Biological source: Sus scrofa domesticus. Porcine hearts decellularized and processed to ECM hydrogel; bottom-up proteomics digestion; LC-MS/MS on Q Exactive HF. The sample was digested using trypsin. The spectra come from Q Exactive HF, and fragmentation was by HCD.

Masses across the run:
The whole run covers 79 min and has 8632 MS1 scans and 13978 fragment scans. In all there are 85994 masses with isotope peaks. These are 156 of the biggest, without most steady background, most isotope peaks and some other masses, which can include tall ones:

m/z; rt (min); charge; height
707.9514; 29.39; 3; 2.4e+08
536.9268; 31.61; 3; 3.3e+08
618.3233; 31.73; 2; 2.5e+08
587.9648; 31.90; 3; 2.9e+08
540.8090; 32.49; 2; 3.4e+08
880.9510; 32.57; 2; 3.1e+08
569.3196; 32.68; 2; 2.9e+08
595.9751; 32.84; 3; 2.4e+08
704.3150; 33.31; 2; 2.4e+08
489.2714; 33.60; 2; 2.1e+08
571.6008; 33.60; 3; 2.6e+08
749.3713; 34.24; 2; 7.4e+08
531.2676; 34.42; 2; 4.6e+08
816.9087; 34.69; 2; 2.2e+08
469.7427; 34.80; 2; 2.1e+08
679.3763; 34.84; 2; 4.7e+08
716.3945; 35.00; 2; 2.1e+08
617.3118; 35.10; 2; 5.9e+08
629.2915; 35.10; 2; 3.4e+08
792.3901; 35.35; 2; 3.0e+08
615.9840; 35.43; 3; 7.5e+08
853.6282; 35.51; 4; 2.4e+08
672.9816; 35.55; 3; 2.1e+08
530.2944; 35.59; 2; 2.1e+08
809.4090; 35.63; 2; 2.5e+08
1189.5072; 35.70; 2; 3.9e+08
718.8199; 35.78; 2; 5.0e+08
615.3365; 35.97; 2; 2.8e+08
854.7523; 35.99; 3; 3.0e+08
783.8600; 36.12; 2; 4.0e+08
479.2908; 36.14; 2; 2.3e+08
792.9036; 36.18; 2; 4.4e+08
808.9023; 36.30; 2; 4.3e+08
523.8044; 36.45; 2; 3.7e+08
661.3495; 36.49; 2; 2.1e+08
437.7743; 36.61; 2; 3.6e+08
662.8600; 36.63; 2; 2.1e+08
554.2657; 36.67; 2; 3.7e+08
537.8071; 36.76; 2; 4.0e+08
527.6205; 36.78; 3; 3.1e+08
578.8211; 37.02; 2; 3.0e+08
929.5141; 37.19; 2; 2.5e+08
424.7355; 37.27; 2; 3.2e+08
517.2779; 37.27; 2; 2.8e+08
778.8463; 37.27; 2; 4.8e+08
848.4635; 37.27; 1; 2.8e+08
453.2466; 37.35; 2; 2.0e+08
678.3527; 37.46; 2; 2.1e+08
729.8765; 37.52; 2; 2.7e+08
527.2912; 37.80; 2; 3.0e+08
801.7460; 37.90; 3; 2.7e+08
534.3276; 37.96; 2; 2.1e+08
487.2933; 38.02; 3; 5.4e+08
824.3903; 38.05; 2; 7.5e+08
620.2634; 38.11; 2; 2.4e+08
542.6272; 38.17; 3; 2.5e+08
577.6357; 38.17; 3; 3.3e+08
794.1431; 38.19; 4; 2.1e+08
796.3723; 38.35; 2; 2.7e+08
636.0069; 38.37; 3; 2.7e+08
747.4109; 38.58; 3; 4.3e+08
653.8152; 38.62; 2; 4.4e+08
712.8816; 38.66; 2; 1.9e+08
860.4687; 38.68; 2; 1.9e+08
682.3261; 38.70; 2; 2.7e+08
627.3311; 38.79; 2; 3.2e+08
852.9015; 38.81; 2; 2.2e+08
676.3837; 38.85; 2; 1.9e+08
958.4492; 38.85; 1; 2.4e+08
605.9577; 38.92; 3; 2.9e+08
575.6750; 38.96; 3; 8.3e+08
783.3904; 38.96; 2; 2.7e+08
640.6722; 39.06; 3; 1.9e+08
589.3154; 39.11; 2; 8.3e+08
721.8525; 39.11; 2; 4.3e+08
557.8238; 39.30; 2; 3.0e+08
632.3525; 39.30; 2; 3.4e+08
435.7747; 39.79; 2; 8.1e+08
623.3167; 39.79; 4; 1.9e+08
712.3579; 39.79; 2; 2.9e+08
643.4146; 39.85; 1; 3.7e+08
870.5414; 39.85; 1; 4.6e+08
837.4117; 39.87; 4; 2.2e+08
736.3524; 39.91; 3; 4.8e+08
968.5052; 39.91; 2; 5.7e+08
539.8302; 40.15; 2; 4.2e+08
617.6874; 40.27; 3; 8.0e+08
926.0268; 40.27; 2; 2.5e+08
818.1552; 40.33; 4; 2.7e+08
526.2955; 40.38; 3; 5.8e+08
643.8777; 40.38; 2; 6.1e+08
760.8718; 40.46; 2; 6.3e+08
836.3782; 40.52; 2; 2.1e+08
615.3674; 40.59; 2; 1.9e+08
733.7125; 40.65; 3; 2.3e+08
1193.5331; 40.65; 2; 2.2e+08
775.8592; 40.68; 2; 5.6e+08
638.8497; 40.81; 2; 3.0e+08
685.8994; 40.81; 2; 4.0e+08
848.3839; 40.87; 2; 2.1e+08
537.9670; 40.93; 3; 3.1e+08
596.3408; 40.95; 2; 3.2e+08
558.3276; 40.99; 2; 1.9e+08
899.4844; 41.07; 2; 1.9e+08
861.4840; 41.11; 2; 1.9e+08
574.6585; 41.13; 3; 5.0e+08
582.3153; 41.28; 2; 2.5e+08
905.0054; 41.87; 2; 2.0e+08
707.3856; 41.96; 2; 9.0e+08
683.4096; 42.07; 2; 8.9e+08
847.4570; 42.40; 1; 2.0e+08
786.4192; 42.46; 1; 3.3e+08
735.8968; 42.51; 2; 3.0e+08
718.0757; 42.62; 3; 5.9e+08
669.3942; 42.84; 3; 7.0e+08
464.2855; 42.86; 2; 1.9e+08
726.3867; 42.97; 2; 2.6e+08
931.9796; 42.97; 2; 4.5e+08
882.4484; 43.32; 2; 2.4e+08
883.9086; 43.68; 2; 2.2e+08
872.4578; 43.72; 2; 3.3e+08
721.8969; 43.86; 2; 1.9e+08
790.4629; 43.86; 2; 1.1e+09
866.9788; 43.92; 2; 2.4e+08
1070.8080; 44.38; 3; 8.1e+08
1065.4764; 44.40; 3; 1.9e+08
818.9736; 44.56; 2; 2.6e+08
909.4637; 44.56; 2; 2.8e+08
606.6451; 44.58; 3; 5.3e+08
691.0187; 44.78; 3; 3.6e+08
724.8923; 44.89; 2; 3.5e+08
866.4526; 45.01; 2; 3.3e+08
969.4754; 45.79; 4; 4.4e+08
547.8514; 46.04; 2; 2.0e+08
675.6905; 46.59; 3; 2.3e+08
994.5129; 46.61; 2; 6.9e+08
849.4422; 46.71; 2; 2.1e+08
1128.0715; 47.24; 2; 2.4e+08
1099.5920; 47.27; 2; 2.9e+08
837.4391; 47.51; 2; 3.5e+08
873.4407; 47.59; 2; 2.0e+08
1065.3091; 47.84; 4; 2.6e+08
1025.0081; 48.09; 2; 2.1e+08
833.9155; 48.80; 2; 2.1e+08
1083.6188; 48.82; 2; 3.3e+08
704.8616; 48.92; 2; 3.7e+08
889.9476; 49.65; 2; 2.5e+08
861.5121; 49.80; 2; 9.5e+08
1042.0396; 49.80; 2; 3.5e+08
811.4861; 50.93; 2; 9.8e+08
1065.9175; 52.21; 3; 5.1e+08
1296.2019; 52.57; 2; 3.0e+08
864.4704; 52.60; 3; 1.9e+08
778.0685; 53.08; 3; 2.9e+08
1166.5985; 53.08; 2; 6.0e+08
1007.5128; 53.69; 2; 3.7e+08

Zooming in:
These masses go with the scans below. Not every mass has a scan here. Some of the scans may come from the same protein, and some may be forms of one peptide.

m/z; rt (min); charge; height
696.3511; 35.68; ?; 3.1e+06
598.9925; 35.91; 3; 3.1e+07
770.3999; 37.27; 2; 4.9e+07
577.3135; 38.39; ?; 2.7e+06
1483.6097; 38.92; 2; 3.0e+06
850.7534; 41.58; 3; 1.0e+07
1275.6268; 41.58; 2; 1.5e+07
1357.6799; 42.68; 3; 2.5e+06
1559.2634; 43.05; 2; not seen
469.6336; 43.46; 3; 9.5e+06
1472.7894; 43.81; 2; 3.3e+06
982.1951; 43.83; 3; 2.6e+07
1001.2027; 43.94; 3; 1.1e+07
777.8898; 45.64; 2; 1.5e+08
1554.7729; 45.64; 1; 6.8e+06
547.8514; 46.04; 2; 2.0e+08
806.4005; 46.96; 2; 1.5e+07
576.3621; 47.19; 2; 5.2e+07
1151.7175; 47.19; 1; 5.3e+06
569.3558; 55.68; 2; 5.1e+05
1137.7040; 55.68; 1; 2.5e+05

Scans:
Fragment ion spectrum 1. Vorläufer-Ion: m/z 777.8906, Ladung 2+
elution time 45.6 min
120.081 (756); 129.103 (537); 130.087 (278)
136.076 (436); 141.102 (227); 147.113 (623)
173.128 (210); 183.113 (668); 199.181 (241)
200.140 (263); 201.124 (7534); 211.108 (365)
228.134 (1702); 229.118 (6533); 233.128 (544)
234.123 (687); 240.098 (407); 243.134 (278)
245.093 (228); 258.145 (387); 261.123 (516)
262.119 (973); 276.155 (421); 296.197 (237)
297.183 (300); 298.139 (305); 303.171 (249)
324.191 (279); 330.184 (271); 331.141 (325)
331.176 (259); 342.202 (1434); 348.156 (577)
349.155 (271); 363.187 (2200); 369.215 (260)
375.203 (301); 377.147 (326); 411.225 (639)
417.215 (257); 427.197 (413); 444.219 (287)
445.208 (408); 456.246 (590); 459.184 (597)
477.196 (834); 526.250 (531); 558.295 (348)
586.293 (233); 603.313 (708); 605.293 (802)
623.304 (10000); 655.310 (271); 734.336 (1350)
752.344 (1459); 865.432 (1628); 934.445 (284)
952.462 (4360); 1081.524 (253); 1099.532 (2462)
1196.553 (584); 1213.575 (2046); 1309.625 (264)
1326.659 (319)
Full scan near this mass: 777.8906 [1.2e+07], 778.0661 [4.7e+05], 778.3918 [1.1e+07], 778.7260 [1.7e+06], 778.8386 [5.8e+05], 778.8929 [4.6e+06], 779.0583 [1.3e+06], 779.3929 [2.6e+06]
Peak assignments: y(1) at 147.113, y(2) at 276.155, y(3) at 363.187, y(4) at 526.250, y(5) at 623.304, y(6) at 752.344, y(7) at 865.432, y(8) at 952.462, y(9) at 1099.532, y(10) at 1213.575, y(11) at 1326.659, b(2) at 229.118, b(3) at 342.202, b(4) at 456.246, b(5) at 603.313, y(1)-H2O at 129.103, y(1)-NH3 at 130.087, y(2)-H2O at 258.145, y(5)-H2O at 605.293, y(6)-H2O at 734.336, y(8)-H2O at 934.445, y(9)-H2O at 1081.524, y(10)-NH3 at 1196.553, y(11)-NH3 at 1309.625, b(2)-H2O at 211.108, b(3)-H2O at 324.191, b(5)-NH3 at 586.293, a(2) at 201.124, internal LN-CO at 200.140, internal LN at 228.134, internal PY-CO at 233.128, internal NF-CO at 234.123, internal LE at 243.134, internal PY at 261.123, internal NF at 262.119, internal PYS at 348.156, internal LNF at 375.203, internal EPYS at 477.196, Imm-F at 120.081, Imm-Y at 136.076
Top hit: DLLNFSLEPYSEK
Confidence: very high
Source protein: Protein-glutamine gamma-glutamyltransferase 2 (TGM2, A0A0B8RZZ6)

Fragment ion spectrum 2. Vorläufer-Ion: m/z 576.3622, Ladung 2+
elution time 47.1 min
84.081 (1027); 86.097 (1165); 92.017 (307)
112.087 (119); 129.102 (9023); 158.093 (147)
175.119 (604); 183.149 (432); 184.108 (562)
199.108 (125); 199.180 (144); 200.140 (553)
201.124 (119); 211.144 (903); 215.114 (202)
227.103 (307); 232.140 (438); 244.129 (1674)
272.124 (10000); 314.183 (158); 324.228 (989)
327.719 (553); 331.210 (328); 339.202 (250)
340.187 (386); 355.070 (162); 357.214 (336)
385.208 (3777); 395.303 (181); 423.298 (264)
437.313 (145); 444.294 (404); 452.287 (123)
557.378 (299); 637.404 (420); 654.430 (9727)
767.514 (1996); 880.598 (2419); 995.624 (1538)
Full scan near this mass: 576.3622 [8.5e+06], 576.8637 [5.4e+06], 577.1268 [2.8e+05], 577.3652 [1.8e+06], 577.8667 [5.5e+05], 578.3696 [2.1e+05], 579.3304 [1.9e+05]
Peak assignments: y(1) at 175.119, y(2) at 232.140, y(3) at 331.210, y(4) at 444.294, y(5) at 557.378, y(6) at 654.430, y(6)^2 at 327.719, y(7) at 767.514, y(8) at 880.598, y(9) at 995.624, b(2) at 272.124, b(3) at 385.208, y(1)-NH3 at 158.093, y(2)-NH3 at 215.114, y(3)-NH3 at 314.183, y(6)-NH3 at 637.404, a(1) at 129.102, a(2) at 244.129, a(3) at 357.214, internal LP-CO at 183.149, internal LP at 211.144, internal LLP at 324.228, internal PLLV at 423.298, internal LLPL at 437.313, Imm-L/I at 86.097, Imm-R-NH3 at 112.087
Top hit: [+57.0215]-VDLLPLLVGR
Confidence: high
Source protein: Protein-glutamine gamma-glutamyltransferase 2 (TGM2, A0A0B8RZZ6)

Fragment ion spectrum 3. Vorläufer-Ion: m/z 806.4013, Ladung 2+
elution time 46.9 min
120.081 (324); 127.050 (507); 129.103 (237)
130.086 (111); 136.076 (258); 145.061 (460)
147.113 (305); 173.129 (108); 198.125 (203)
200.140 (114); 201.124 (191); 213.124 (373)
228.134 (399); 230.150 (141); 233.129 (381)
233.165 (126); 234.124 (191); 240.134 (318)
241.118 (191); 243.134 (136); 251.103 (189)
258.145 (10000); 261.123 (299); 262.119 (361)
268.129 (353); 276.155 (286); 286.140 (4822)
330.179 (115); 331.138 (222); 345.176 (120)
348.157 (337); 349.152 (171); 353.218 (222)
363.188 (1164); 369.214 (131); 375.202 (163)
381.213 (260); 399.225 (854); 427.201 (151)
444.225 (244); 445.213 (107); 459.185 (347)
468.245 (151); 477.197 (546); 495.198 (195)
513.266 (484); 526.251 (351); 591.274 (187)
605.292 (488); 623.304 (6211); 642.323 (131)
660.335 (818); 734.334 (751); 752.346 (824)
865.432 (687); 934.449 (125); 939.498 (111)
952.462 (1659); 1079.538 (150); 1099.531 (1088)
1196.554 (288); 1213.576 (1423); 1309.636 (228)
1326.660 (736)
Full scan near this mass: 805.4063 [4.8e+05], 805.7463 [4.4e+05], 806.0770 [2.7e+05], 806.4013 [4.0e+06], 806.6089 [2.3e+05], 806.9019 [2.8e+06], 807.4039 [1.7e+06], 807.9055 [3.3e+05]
Against scan 1, the neutral mass is about 57.02 Da heavier. The peaks in common include scan 1's y(4), y(5), y(6), y(7), y(8), y(9), y(10) and y(11). Shifted by that mass: that scan's b(2) to 286.140, b(3) to 399.225, b(4) to 513.266, b(5) to 660.335.
Peak assignments: y(1) at 147.113, y(2) at 276.155, y(3) at 363.188, y(4) at 526.251, y(5) at 623.304, y(6) at 752.346, y(7) at 865.432, y(8) at 952.462, y(9) at 1099.531, y(10) at 1213.576, y(11) at 1326.660, b(2) at 286.140, b(3) at 399.225, b(4) at 513.266, b(5) at 660.335, y(1)-H2O at 129.103, y(1)-NH3 at 130.086, y(3)-H2O at 345.176, y(5)-H2O at 605.292, y(6)-H2O at 734.334, y(8)-H2O at 934.449, y(10)-NH3 at 1196.554, y(11)-NH3 at 1309.636, b(2)-H2O at 268.129, b(3)-H2O at 381.213, b(5)-H2O at 642.323, a(1) at 145.061, a(2) at 258.145, internal SL-CO at 173.129, internal LN-CO at 200.140, internal SL at 201.124, internal LN at 228.134, internal PY-CO at 233.129, internal NF-CO at 234.124, internal LE at 243.134, internal YS at 251.103, internal PY at 261.123, internal NF at 262.119, internal NFS-H2O at 331.138, internal PYS at 348.157, internal NFS at 349.152, internal LNF at 375.202, internal EPYS at 477.197, Imm-F at 120.081, Imm-Y at 136.076
Top hit: [+57.0215]-DLLNFSLEPYSEK
Confidence: moderate
Source protein: Protein-glutamine gamma-glutamyltransferase 2 (TGM2, A0A0B8RZZ6), if the peptide is right

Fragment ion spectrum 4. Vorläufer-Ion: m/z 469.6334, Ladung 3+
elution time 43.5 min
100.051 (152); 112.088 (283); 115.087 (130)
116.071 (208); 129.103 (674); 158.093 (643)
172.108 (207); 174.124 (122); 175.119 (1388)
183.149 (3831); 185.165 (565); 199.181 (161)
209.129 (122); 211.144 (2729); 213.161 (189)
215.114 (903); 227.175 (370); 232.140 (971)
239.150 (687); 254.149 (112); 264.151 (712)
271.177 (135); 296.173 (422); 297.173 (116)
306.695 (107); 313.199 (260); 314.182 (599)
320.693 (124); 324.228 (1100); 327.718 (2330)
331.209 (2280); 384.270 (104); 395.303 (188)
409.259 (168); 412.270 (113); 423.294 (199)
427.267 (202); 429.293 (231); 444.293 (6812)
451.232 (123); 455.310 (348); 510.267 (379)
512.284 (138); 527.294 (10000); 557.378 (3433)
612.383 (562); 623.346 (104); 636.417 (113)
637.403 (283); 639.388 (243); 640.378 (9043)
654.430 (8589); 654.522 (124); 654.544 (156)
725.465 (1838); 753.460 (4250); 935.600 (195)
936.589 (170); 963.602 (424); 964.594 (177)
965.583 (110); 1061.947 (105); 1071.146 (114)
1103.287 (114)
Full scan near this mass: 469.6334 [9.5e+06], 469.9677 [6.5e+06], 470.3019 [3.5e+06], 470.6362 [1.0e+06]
Against scan 2, the neutral mass is about 255.17 Da heavier. Shared peaks include that scan's y(1), y(2), y(3), y(4), y(5), y(6) and y(6)^2. Moved by the same mass: scan 2's b(2) to 527.294 (b(4) here), b(3) to 640.378 (b(5) here).
Peak assignments: y(1) at 175.119, y(2) at 232.140, y(3) at 331.209, y(4) at 444.293, y(5) at 557.378, y(6) at 654.430, y(6)^2 at 327.718, b(2) at 313.199, b(3) at 412.270, b(4) at 527.294, b(4)^2 at 264.151, b(5) at 640.378, b(5)^2 at 320.693, b(6) at 753.460, b(8) at 963.602, y(1)-NH3 at 158.093, y(2)-NH3 at 215.114, y(3)-NH3 at 314.182, y(4)-NH3 at 427.267, y(6)-NH3 at 637.403, b(2)-NH3 at 296.173, b(4)-NH3 at 510.267, b(5)-NH3 at 623.346, a(1) at 129.103, a(3) at 384.270, a(5) at 612.383, a(6) at 725.465, a(8) at 935.600, internal LP-CO at 183.149, internal LV-CO at 185.165, internal LL-CO at 199.181, internal LP at 211.144, internal LV at 213.161, internal LL at 227.175, internal LLP at 324.228, internal PLLV at 423.294, Imm-R-NH3 at 112.088
Top hit: [+57.0215]-VRVDLLPLLVGR
Confidence: moderate
Source protein: Protein-glutamine gamma-glutamyltransferase 2 (TGM2, A0A0B8RZZ6), if the peptide is right

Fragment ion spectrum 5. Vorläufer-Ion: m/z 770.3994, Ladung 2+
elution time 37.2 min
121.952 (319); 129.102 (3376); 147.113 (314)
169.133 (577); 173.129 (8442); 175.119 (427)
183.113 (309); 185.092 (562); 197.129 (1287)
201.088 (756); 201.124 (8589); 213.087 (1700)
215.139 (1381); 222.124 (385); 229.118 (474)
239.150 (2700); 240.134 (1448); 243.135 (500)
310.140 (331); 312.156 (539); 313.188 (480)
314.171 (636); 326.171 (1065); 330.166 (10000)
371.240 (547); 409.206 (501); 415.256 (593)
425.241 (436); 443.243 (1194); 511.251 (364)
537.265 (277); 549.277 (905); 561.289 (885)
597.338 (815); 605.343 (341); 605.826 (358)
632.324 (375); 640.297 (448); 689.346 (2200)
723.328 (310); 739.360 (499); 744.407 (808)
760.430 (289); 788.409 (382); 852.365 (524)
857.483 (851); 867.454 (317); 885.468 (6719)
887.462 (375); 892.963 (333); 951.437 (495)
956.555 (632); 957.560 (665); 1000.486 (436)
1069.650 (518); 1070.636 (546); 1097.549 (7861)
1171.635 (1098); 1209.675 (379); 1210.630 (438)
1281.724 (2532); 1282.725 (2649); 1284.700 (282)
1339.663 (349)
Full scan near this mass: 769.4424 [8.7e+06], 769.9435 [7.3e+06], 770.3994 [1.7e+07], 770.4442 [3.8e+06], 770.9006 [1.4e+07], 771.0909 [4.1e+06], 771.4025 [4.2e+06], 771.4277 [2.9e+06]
Peak assignments: y(1) at 147.113, y(5) at 561.289, y(6) at 632.324, y(7) at 689.346, y(8) at 788.409, y(9) at 885.468, y(10) at 1000.486, y(11) at 1097.549, y(11)^2 at 549.277, y(12) at 1210.630, y(12)^2 at 605.826, y(13) at 1339.663, b(2) at 201.124, b(3) at 330.166, y(1)-H2O at 129.102, y(9)-H2O at 867.454, b(2)-H2O at 183.113, b(3)-H2O at 312.156, b(4)-H2O at 425.241, a(2) at 173.129, internal PV-CO at 169.133, internal PD-CO at 185.092, internal PV at 197.129, internal PD at 213.087, internal EI-CO at 215.139, internal VE at 229.118, internal EI at 243.135, internal PDP at 310.140, internal IPD at 326.171, internal PDPV at 409.206, internal PVGAGE at 511.251, internal PDPVGA at 537.265
Top hit: TVEIPDPVGAGEEVK
Confidence: very high
Source protein: Protein-glutamine gamma-glutamyltransferase 2 (TGM2, A0A0B8RZZ6)
Probable co-eluting peptide: QKPDIVLFPEPVR (2+, m/z 769.45): y(1) at 175.119, y(3) at 371.240, y(5) at 597.338, y(6) at 744.407, y(7) at 857.483, y(8) at 956.555, y(11) at 1281.724

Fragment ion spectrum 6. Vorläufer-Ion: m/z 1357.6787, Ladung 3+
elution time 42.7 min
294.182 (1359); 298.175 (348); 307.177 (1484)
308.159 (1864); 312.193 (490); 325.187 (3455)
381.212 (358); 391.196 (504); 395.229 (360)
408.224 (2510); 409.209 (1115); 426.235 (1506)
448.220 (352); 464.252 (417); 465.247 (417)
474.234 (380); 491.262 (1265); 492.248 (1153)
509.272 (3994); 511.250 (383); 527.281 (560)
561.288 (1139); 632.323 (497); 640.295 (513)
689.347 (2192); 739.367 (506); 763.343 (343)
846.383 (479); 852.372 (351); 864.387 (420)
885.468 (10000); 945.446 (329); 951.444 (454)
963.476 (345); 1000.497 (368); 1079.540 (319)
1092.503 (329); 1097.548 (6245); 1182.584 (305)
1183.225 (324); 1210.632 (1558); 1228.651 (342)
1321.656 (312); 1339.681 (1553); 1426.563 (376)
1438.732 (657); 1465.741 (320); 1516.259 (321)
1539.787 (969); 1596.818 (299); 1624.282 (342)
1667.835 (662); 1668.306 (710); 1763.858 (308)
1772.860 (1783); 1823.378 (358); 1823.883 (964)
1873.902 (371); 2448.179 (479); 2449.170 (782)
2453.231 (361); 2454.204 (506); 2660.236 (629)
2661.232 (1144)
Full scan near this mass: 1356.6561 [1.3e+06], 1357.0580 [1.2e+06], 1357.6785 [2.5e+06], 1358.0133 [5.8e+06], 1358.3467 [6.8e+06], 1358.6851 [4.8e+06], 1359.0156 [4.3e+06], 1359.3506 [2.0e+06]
Against scan 5, the neutral mass is about 2531.23 Da heavier. Recurring here: that scan's y(5), y(6), y(7), y(9), y(10), y(11), y(12) and y(13).
Peak assignments: y(5) at 561.288, y(6) at 632.323, y(7) at 689.347, y(9) at 885.468, y(10) at 1000.497, y(11) at 1097.548, y(12) at 1210.632, y(13) at 1339.681, y(14) at 1438.732, y(15) at 1539.787, y(24) at 2453.231, y(31)^2 at 1624.282, y(34)^2 at 1772.860, y(35)^2 at 1823.378, y(36)^2 at 1873.902, b(3) at 325.187, b(4) at 426.235, b(5) at 527.281, y(11)-H2O at 1079.540, y(13)-H2O at 1321.656, y(34)-H2O^2 at 1763.858, b(3)-H2O at 307.177, b(3)-NH3 at 308.159, b(4)-H2O at 408.224, b(4)-NH3 at 409.209, b(5)-H2O at 509.272, internal PLT-H2O at 294.182, internal PLS at 298.175, internal PLT at 312.193, internal PVGAGE at 511.250, y(35)^2 13C at 1823.883
Top hit: NPLTTPLSGC[+57.0215]TFTVEGAGLTEEQKTVEIPDPVGAGEEVK
Confidence: high
Source protein: Protein-glutamine gamma-glutamyltransferase 2 (TGM2, A0A0B8RZZ6)

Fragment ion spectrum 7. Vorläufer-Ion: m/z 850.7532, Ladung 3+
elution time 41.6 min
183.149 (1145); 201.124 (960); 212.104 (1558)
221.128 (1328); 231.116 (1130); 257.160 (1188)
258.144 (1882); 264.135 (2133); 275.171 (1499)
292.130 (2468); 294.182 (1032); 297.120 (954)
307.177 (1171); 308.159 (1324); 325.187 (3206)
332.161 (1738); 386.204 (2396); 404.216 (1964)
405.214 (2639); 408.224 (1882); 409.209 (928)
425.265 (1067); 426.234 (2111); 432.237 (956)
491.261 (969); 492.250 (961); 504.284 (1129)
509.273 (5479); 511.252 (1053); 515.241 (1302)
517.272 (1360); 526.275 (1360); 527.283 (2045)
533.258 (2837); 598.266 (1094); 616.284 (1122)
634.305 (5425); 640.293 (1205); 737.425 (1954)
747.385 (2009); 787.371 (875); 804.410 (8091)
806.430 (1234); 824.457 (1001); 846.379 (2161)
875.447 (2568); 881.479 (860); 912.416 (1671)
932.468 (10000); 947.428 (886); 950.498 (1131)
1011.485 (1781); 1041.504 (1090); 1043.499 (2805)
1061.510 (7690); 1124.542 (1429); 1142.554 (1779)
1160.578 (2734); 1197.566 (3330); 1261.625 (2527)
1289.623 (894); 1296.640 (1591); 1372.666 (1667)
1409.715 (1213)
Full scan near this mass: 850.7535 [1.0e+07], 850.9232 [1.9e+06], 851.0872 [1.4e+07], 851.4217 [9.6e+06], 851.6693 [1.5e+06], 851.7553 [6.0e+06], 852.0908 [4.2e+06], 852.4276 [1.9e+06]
Relative to scan 6, this peptide measures about 1520.78 Da lighter. Shared peaks include that scan's b(3), b(4) and b(5). Moved by the same mass: scan 6's y(24) to 932.468 (y(9) here).
Peak assignments: y(2) at 275.171, y(3) at 404.216, y(4) at 533.258, y(5) at 634.305, y(6) at 747.385, y(7) at 804.410, y(8) at 875.447, y(9) at 932.468, y(10) at 1061.510, y(11) at 1160.578, y(12) at 1261.625, b(2) at 212.104, b(3) at 325.187, b(4) at 426.234, b(5) at 527.283, b(7) at 737.425, b(8) at 824.457, b(9) at 881.479, b(10) at 1041.504, b(11) at 1142.554, b(12) at 1289.623, y(2)-H2O at 257.160, y(2)-NH3 at 258.144, y(3)-H2O at 386.204, y(4)-H2O at 515.241, y(10)-H2O at 1043.499, b(3)-H2O at 307.177, b(3)-NH3 at 308.159, b(4)-H2O at 408.224, b(4)-NH3 at 409.209, b(5)-H2O at 509.273, b(11)-H2O at 1124.542, b(13)-H2O at 1372.666, internal LS at 201.124
Top hit: NPLTTPLSGC[+57.0215]TFTVEGAGLTEEQK
Confidence: very high
Source protein: Protein-glutamine gamma-glutamyltransferase 2 (TGM2, A0A0B8RZZ6)

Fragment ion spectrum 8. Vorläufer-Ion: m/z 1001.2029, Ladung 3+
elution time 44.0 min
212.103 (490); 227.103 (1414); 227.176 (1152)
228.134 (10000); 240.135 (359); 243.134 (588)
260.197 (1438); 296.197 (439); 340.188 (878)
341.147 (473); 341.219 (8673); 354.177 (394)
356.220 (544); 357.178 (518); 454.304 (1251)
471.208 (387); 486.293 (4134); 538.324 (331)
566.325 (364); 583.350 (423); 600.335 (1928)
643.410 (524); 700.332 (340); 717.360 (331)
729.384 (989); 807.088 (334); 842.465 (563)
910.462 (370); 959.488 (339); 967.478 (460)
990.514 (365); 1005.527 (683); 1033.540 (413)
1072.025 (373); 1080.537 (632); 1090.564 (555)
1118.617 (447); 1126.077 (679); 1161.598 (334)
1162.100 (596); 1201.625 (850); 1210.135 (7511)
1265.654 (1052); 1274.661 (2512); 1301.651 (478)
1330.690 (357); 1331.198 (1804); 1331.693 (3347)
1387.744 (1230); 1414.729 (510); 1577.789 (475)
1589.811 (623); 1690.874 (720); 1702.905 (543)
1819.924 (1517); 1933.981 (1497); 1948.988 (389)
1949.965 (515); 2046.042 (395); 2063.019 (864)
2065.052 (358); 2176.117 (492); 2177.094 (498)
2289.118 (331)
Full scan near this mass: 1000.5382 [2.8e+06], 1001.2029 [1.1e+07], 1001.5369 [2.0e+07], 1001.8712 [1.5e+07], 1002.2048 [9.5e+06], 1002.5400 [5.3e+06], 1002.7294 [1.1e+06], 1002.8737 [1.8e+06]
Peak assignments: y(2) at 260.197, y(4) at 486.293, y(5) at 600.335, y(6) at 729.384, y(7) at 842.465, y(8) at 1005.527, y(9) at 1118.617, y(13) at 1589.811, y(14) at 1702.905, y(17)^2 at 1033.540, y(18)^2 at 1090.564, y(19)^2 at 1126.077, y(20)^2 at 1161.598, y(21)^2 at 1210.135, y(22)^2 at 1274.661, y(23)^2 at 1331.198, y(24)^2 at 1387.744, b(2) at 228.134, b(3) at 341.219, b(4) at 454.304, b(5) at 583.350, b(21)^2 at 1201.625, y(22)-H2O^2 at 1265.654, b(18)-NH3^2 at 990.514, internal NP at 212.103, internal EP at 227.103, internal LL at 227.176, internal PAA at 240.135, internal IE at 243.134, internal IEP at 340.188, internal ENP at 341.147, internal PAAN at 354.177, internal LIE at 356.220, internal LEN at 357.178, y(20)^2 13C at 1162.100, y(23)^2 13C at 1331.693
Top hit: [+57.0215]-GLLIEPAANSYLLAERDIYLENPEIK
Confidence: moderate
Source protein: Protein-glutamine gamma-glutamyltransferase 2 (TGM2, A0A0B8RZZ6), if the peptide is right

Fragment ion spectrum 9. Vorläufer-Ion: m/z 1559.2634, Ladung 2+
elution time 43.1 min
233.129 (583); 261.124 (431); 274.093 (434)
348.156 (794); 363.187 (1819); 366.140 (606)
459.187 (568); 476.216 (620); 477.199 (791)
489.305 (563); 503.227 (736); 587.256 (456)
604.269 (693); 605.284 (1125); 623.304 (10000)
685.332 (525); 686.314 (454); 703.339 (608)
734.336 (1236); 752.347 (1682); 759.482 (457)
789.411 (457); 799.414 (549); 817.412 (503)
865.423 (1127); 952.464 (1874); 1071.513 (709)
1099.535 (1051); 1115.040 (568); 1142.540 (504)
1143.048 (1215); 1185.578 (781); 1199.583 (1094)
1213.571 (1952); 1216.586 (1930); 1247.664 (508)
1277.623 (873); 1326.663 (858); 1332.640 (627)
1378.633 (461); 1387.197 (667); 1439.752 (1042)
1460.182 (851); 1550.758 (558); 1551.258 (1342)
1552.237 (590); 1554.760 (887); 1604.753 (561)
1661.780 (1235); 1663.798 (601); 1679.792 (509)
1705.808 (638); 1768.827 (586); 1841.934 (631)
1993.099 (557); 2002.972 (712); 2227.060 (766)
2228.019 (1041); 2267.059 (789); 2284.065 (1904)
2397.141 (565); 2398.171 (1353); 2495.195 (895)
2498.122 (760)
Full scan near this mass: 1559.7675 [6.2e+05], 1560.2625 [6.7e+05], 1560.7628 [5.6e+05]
Relative to scan 1, the neutral mass is about 1562.75 Da heavier. Recurring here: scan 1's y(3), y(5), y(6), y(7), y(8), y(9), y(10) and y(11).
Peak assignments: y(3) at 363.187, y(5) at 623.304, y(6) at 752.347, y(7) at 865.423, y(8) at 952.464, y(9) at 1099.535, y(10) at 1213.571, y(11) at 1326.663, y(12) at 1439.752, y(13) at 1554.760, y(19) at 2227.060, y(20) at 2284.065, y(20)^2 at 1142.540, y(21) at 2397.141, b(23) at 2495.195, y(5)-H2O at 605.284, y(6)-H2O at 734.336, y(20)-NH3 at 2267.059, b(6)-H2O at 604.269, b(7)-H2O at 703.339, b(8)-NH3 at 817.412, b(16)-NH3 at 1661.780, precursor-NH3^2 at 1550.758, internal PY-CO at 233.129, internal PY at 261.124, internal PYS at 348.156, internal EPYS at 477.199, y(20)^2 13C at 1143.048, precursor-NH3^2 13C at 1551.258
Top hit: TVSYNGVLGPEC[+57.0215]GTKDLLNFSLEPYSEK
Confidence: high
Source protein: Protein-glutamine gamma-glutamyltransferase 2 (TGM2, A0A0B8RZZ6)

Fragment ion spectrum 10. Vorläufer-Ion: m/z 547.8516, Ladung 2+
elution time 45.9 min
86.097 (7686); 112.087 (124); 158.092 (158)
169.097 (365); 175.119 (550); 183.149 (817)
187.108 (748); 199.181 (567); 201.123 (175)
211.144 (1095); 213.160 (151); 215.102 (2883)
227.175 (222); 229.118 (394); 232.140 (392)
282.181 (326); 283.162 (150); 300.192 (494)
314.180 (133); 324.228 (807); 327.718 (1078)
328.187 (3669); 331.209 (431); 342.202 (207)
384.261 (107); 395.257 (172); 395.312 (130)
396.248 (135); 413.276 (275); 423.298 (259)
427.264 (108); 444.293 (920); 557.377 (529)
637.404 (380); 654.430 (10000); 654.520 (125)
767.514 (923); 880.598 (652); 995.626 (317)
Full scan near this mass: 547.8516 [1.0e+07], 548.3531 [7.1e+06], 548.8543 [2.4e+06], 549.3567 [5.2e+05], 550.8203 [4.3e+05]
Compared with scan 2, this peptide measures about 57.02 Da lighter. Shared peaks include scan 2's y(3), y(4), y(5), y(6), y(6)^2, y(7), y(8) and y(9). Moved by the same mass: scan 2's b(2) to 215.102, b(3) to 328.187.
Peak assignments: y(1) at 175.119, y(2) at 232.140, y(3) at 331.209, y(4) at 444.293, y(5) at 557.377, y(6) at 654.430, y(6)^2 at 327.718, y(7) at 767.514, y(7)^2 at 384.261, y(8) at 880.598, y(9) at 995.626, b(2) at 215.102, b(3) at 328.187, y(1)-NH3 at 158.092, y(3)-NH3 at 314.180, y(4)-NH3 at 427.264, y(6)-NH3 at 637.404, a(2) at 187.108, a(3) at 300.192, internal LP-CO at 183.149, internal LL-CO at 199.181, internal DL-CO at 201.123, internal LP at 211.144, internal LV at 213.160, internal LL at 227.175, internal DL at 229.118, internal LLP at 324.228, internal DLL at 342.202, internal PLLV at 423.298, Imm-L/I at 86.097, Imm-R-NH3 at 112.087
Top hit: VDLLPLLVGR
Confidence: very high
Source protein: Protein-glutamine gamma-glutamyltransferase 2 (TGM2, A0A0B8RZZ6)

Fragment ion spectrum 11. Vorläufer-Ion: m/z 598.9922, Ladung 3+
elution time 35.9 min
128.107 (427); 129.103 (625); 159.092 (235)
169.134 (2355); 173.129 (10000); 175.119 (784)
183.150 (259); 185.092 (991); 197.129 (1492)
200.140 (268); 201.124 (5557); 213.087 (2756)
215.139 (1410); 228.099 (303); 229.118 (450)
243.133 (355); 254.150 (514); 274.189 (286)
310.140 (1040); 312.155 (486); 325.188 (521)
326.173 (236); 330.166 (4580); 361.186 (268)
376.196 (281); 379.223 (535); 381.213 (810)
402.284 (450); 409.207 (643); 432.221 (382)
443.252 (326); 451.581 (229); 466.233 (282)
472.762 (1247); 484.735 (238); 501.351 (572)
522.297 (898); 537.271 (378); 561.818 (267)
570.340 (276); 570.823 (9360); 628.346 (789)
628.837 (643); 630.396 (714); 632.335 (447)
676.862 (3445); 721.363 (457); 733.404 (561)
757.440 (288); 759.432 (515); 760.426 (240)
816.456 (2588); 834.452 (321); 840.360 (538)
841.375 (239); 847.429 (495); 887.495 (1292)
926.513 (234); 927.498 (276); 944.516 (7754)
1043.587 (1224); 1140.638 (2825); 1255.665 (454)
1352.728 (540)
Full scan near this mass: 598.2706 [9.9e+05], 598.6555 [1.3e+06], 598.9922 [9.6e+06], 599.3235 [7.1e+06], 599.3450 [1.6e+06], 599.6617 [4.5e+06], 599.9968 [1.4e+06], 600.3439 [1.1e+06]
Compared with scan 5, this peptide measures about 255.17 Da heavier. Recurring here: that scan's b(2) and b(3). Shifted by that mass: that scan's y(1) to 402.284 (y(3) here), y(5) to 816.456 (y(7) here), y(6) to 887.495 (y(8) here), y(7) to 944.516 (y(9) here), y(8) to 1043.587 (y(10) here).
Peak assignments: y(1) at 175.119, y(2) at 274.189, y(3) at 402.284, y(4) at 501.351, y(5) at 630.396, y(6) at 759.432, y(7) at 816.456, y(8) at 887.495, y(9) at 944.516, y(9)^2 at 472.762, y(10) at 1043.587, y(10)^2 at 522.297, y(11) at 1140.638, y(11)^2 at 570.823, y(12) at 1255.665, y(13) at 1352.728, y(13)^2 at 676.862, y(14)^2 at 733.404, b(2) at 201.124, b(3) at 330.166, b(4) at 443.252, y(9)-H2O at 926.513, y(9)-NH3 at 927.498, y(11)-H2O^2 at 561.818, b(3)-H2O at 312.155, a(2) at 173.129, internal PV-CO at 169.134, internal PD-CO at 185.092, internal PV at 197.129, internal PD at 213.087, internal EI-CO at 215.139, internal VE at 229.118, internal EI at 243.133, internal PVG at 254.150, internal PDP at 310.140, internal PVGA at 325.188, internal IPD at 326.173, internal PDPV at 409.207, internal PDPVG at 466.233, internal PDPVGA at 537.271
Top hit: TVEIPDPVGAGEEVKVR
Confidence: very high
Source protein: Protein-glutamine gamma-glutamyltransferase 2 (TGM2, A0A0B8RZZ6)

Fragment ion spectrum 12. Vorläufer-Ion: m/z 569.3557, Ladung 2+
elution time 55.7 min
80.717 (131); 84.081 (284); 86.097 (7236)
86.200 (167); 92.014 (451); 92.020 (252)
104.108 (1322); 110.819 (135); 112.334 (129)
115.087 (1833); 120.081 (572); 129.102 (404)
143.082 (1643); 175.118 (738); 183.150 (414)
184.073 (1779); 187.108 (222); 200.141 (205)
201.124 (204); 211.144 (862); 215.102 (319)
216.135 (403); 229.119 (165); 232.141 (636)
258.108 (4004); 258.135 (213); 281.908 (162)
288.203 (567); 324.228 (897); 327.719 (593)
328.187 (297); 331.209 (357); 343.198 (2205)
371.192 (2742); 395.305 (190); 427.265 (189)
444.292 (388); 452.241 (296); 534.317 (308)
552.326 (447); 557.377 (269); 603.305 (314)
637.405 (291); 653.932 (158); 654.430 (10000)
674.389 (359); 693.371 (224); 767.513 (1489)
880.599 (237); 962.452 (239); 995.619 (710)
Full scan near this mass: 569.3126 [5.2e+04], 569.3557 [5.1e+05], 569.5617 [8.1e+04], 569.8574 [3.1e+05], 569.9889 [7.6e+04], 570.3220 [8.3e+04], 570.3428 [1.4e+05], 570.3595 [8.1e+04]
Compared with scan 2, this peptide measures about 14.01 Da lighter. The peaks in common include that scan's y(3), y(4), y(5), y(6), y(6)^2, y(7), y(8) and y(9). Shifted by that mass: scan 2's b(2) to 258.108, b(3) to 371.192.
Peak assignments: y(1) at 175.118, y(2) at 232.141, y(3) at 331.209, y(4) at 444.292, y(5) at 557.377, y(6) at 654.430, y(6)^2 at 327.719, y(7) at 767.513, y(8) at 880.599, y(9) at 995.619, b(1) at 143.082, b(2) at 258.108, b(3) at 371.192, y(4)-NH3 at 427.265, y(6)-NH3 at 637.405, a(1) at 115.087, a(3) at 343.198, internal LP-CO at 183.150, internal DL-CO at 201.124, internal LP at 211.144, internal DL at 229.119, internal LLP at 324.228, Imm-L/I at 86.097
Top hit: [+43.0058]-VDLLPLLVGR
Confidence: high
Source protein: Protein-glutamine gamma-glutamyltransferase 2 (TGM2, A0A0B8RZZ6)

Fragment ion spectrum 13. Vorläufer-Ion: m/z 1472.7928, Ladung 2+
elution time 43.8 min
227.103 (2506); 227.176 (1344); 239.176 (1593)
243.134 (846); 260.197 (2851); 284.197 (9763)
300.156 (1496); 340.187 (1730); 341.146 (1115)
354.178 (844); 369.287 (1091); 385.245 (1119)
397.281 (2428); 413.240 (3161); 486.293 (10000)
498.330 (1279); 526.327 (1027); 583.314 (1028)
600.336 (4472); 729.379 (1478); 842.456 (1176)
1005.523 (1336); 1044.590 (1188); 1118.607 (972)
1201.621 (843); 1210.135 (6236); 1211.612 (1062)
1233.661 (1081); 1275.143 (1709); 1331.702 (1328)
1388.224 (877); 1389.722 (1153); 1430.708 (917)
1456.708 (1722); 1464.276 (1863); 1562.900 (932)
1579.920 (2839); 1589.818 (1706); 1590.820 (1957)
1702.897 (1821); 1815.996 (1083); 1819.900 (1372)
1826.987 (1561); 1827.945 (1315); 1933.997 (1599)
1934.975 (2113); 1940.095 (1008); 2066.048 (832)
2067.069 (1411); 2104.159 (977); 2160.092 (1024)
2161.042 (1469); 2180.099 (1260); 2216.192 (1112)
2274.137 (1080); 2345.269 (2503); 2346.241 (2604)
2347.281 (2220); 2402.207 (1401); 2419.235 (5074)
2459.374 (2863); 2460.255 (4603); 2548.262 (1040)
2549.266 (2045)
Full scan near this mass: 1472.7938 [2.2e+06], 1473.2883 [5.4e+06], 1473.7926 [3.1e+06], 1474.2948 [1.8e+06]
Peak assignments: y(2) at 260.197, y(4) at 486.293, y(5) at 600.336, y(6) at 729.379, y(7) at 842.456, y(8) at 1005.523, y(9) at 1118.607, y(11) at 1389.722, y(13) at 1589.818, y(14) at 1702.897, y(15) at 1815.996, y(17) at 2066.048, y(18) at 2180.099, y(21) at 2419.235, y(21)^2 at 1210.135, y(22) at 2548.262, b(3) at 284.197, b(4) at 397.281, b(5) at 526.327, b(17) at 1826.987, b(20) at 2216.192, b(21) at 2345.269, y(5)-NH3 at 583.314, y(21)-NH3 at 2402.207, y(21)-NH3^2 at 1201.621, a(4) at 369.287, a(5) at 498.330, precursor-NH3^2 at 1464.276, internal EP at 227.103, internal LL at 227.176, internal IE at 243.134, internal IEP at 340.187, internal ENP at 341.146, internal PAAN at 354.178, y(13) 13C at 1590.820, y(17) 13C at 2067.069, y(22) 13C at 2549.266
Top hit: GLLIEPAANSYLLAERDIYLENPEIK
Confidence: very high
Source protein: Protein-glutamine gamma-glutamyltransferase 2 (TGM2, A0A0B8RZZ6)

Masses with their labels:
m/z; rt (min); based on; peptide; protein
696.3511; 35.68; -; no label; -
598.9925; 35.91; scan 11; TVEIPDPVGAGEEVKVR; TGM2
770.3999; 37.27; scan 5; TVEIPDPVGAGEEVK; TGM2
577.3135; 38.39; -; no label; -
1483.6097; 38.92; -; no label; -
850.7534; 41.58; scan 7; NPLTTPLSGC[+57.0215]TFTVEGAGLTEEQK; TGM2
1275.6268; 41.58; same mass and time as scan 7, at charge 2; NPLTTPLSGC[+57.0215]TFTVEGAGLTEEQK; TGM2
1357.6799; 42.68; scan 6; NPLTTPLSGC[+57.0215]TFTVEGAGLTEEQKTVEIPDPVGAGEEVK; TGM2
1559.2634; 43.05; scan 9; TVSYNGVLGPEC[+57.0215]GTKDLLNFSLEPYSEK; TGM2
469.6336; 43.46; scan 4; [+57.0215]-VRVDLLPLLVGR (uncertain); TGM2, if the peptide is right
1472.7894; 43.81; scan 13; GLLIEPAANSYLLAERDIYLENPEIK; TGM2
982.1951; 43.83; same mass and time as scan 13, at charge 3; GLLIEPAANSYLLAERDIYLENPEIK; TGM2
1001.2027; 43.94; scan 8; [+57.0215]-GLLIEPAANSYLLAERDIYLENPEIK (uncertain); TGM2, if the peptide is right
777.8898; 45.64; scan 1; DLLNFSLEPYSEK; TGM2
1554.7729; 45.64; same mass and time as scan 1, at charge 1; DLLNFSLEPYSEK; TGM2
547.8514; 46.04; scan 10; VDLLPLLVGR; TGM2
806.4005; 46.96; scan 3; [+57.0215]-DLLNFSLEPYSEK (uncertain); TGM2, if the peptide is right
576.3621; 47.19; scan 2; [+57.0215]-VDLLPLLVGR; TGM2
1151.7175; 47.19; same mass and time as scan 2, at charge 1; [+57.0215]-VDLLPLLVGR; TGM2
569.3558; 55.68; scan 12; [+43.0058]-VDLLPLLVGR; TGM2
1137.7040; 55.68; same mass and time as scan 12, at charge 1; [+43.0058]-VDLLPLLVGR; TGM2

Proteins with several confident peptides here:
- Scans 1, 2, 5, 6, 7, 9, 10, 11, 12 and 13: 8 peptides of Protein-glutamine gamma-glutamyltransferase 2 (TGM2, A0A0B8RZZ6). These scans cover residues 513-540, 565-590 and 611-661 of its 687 residues. Scans 3, 4 and 8 may belong here too.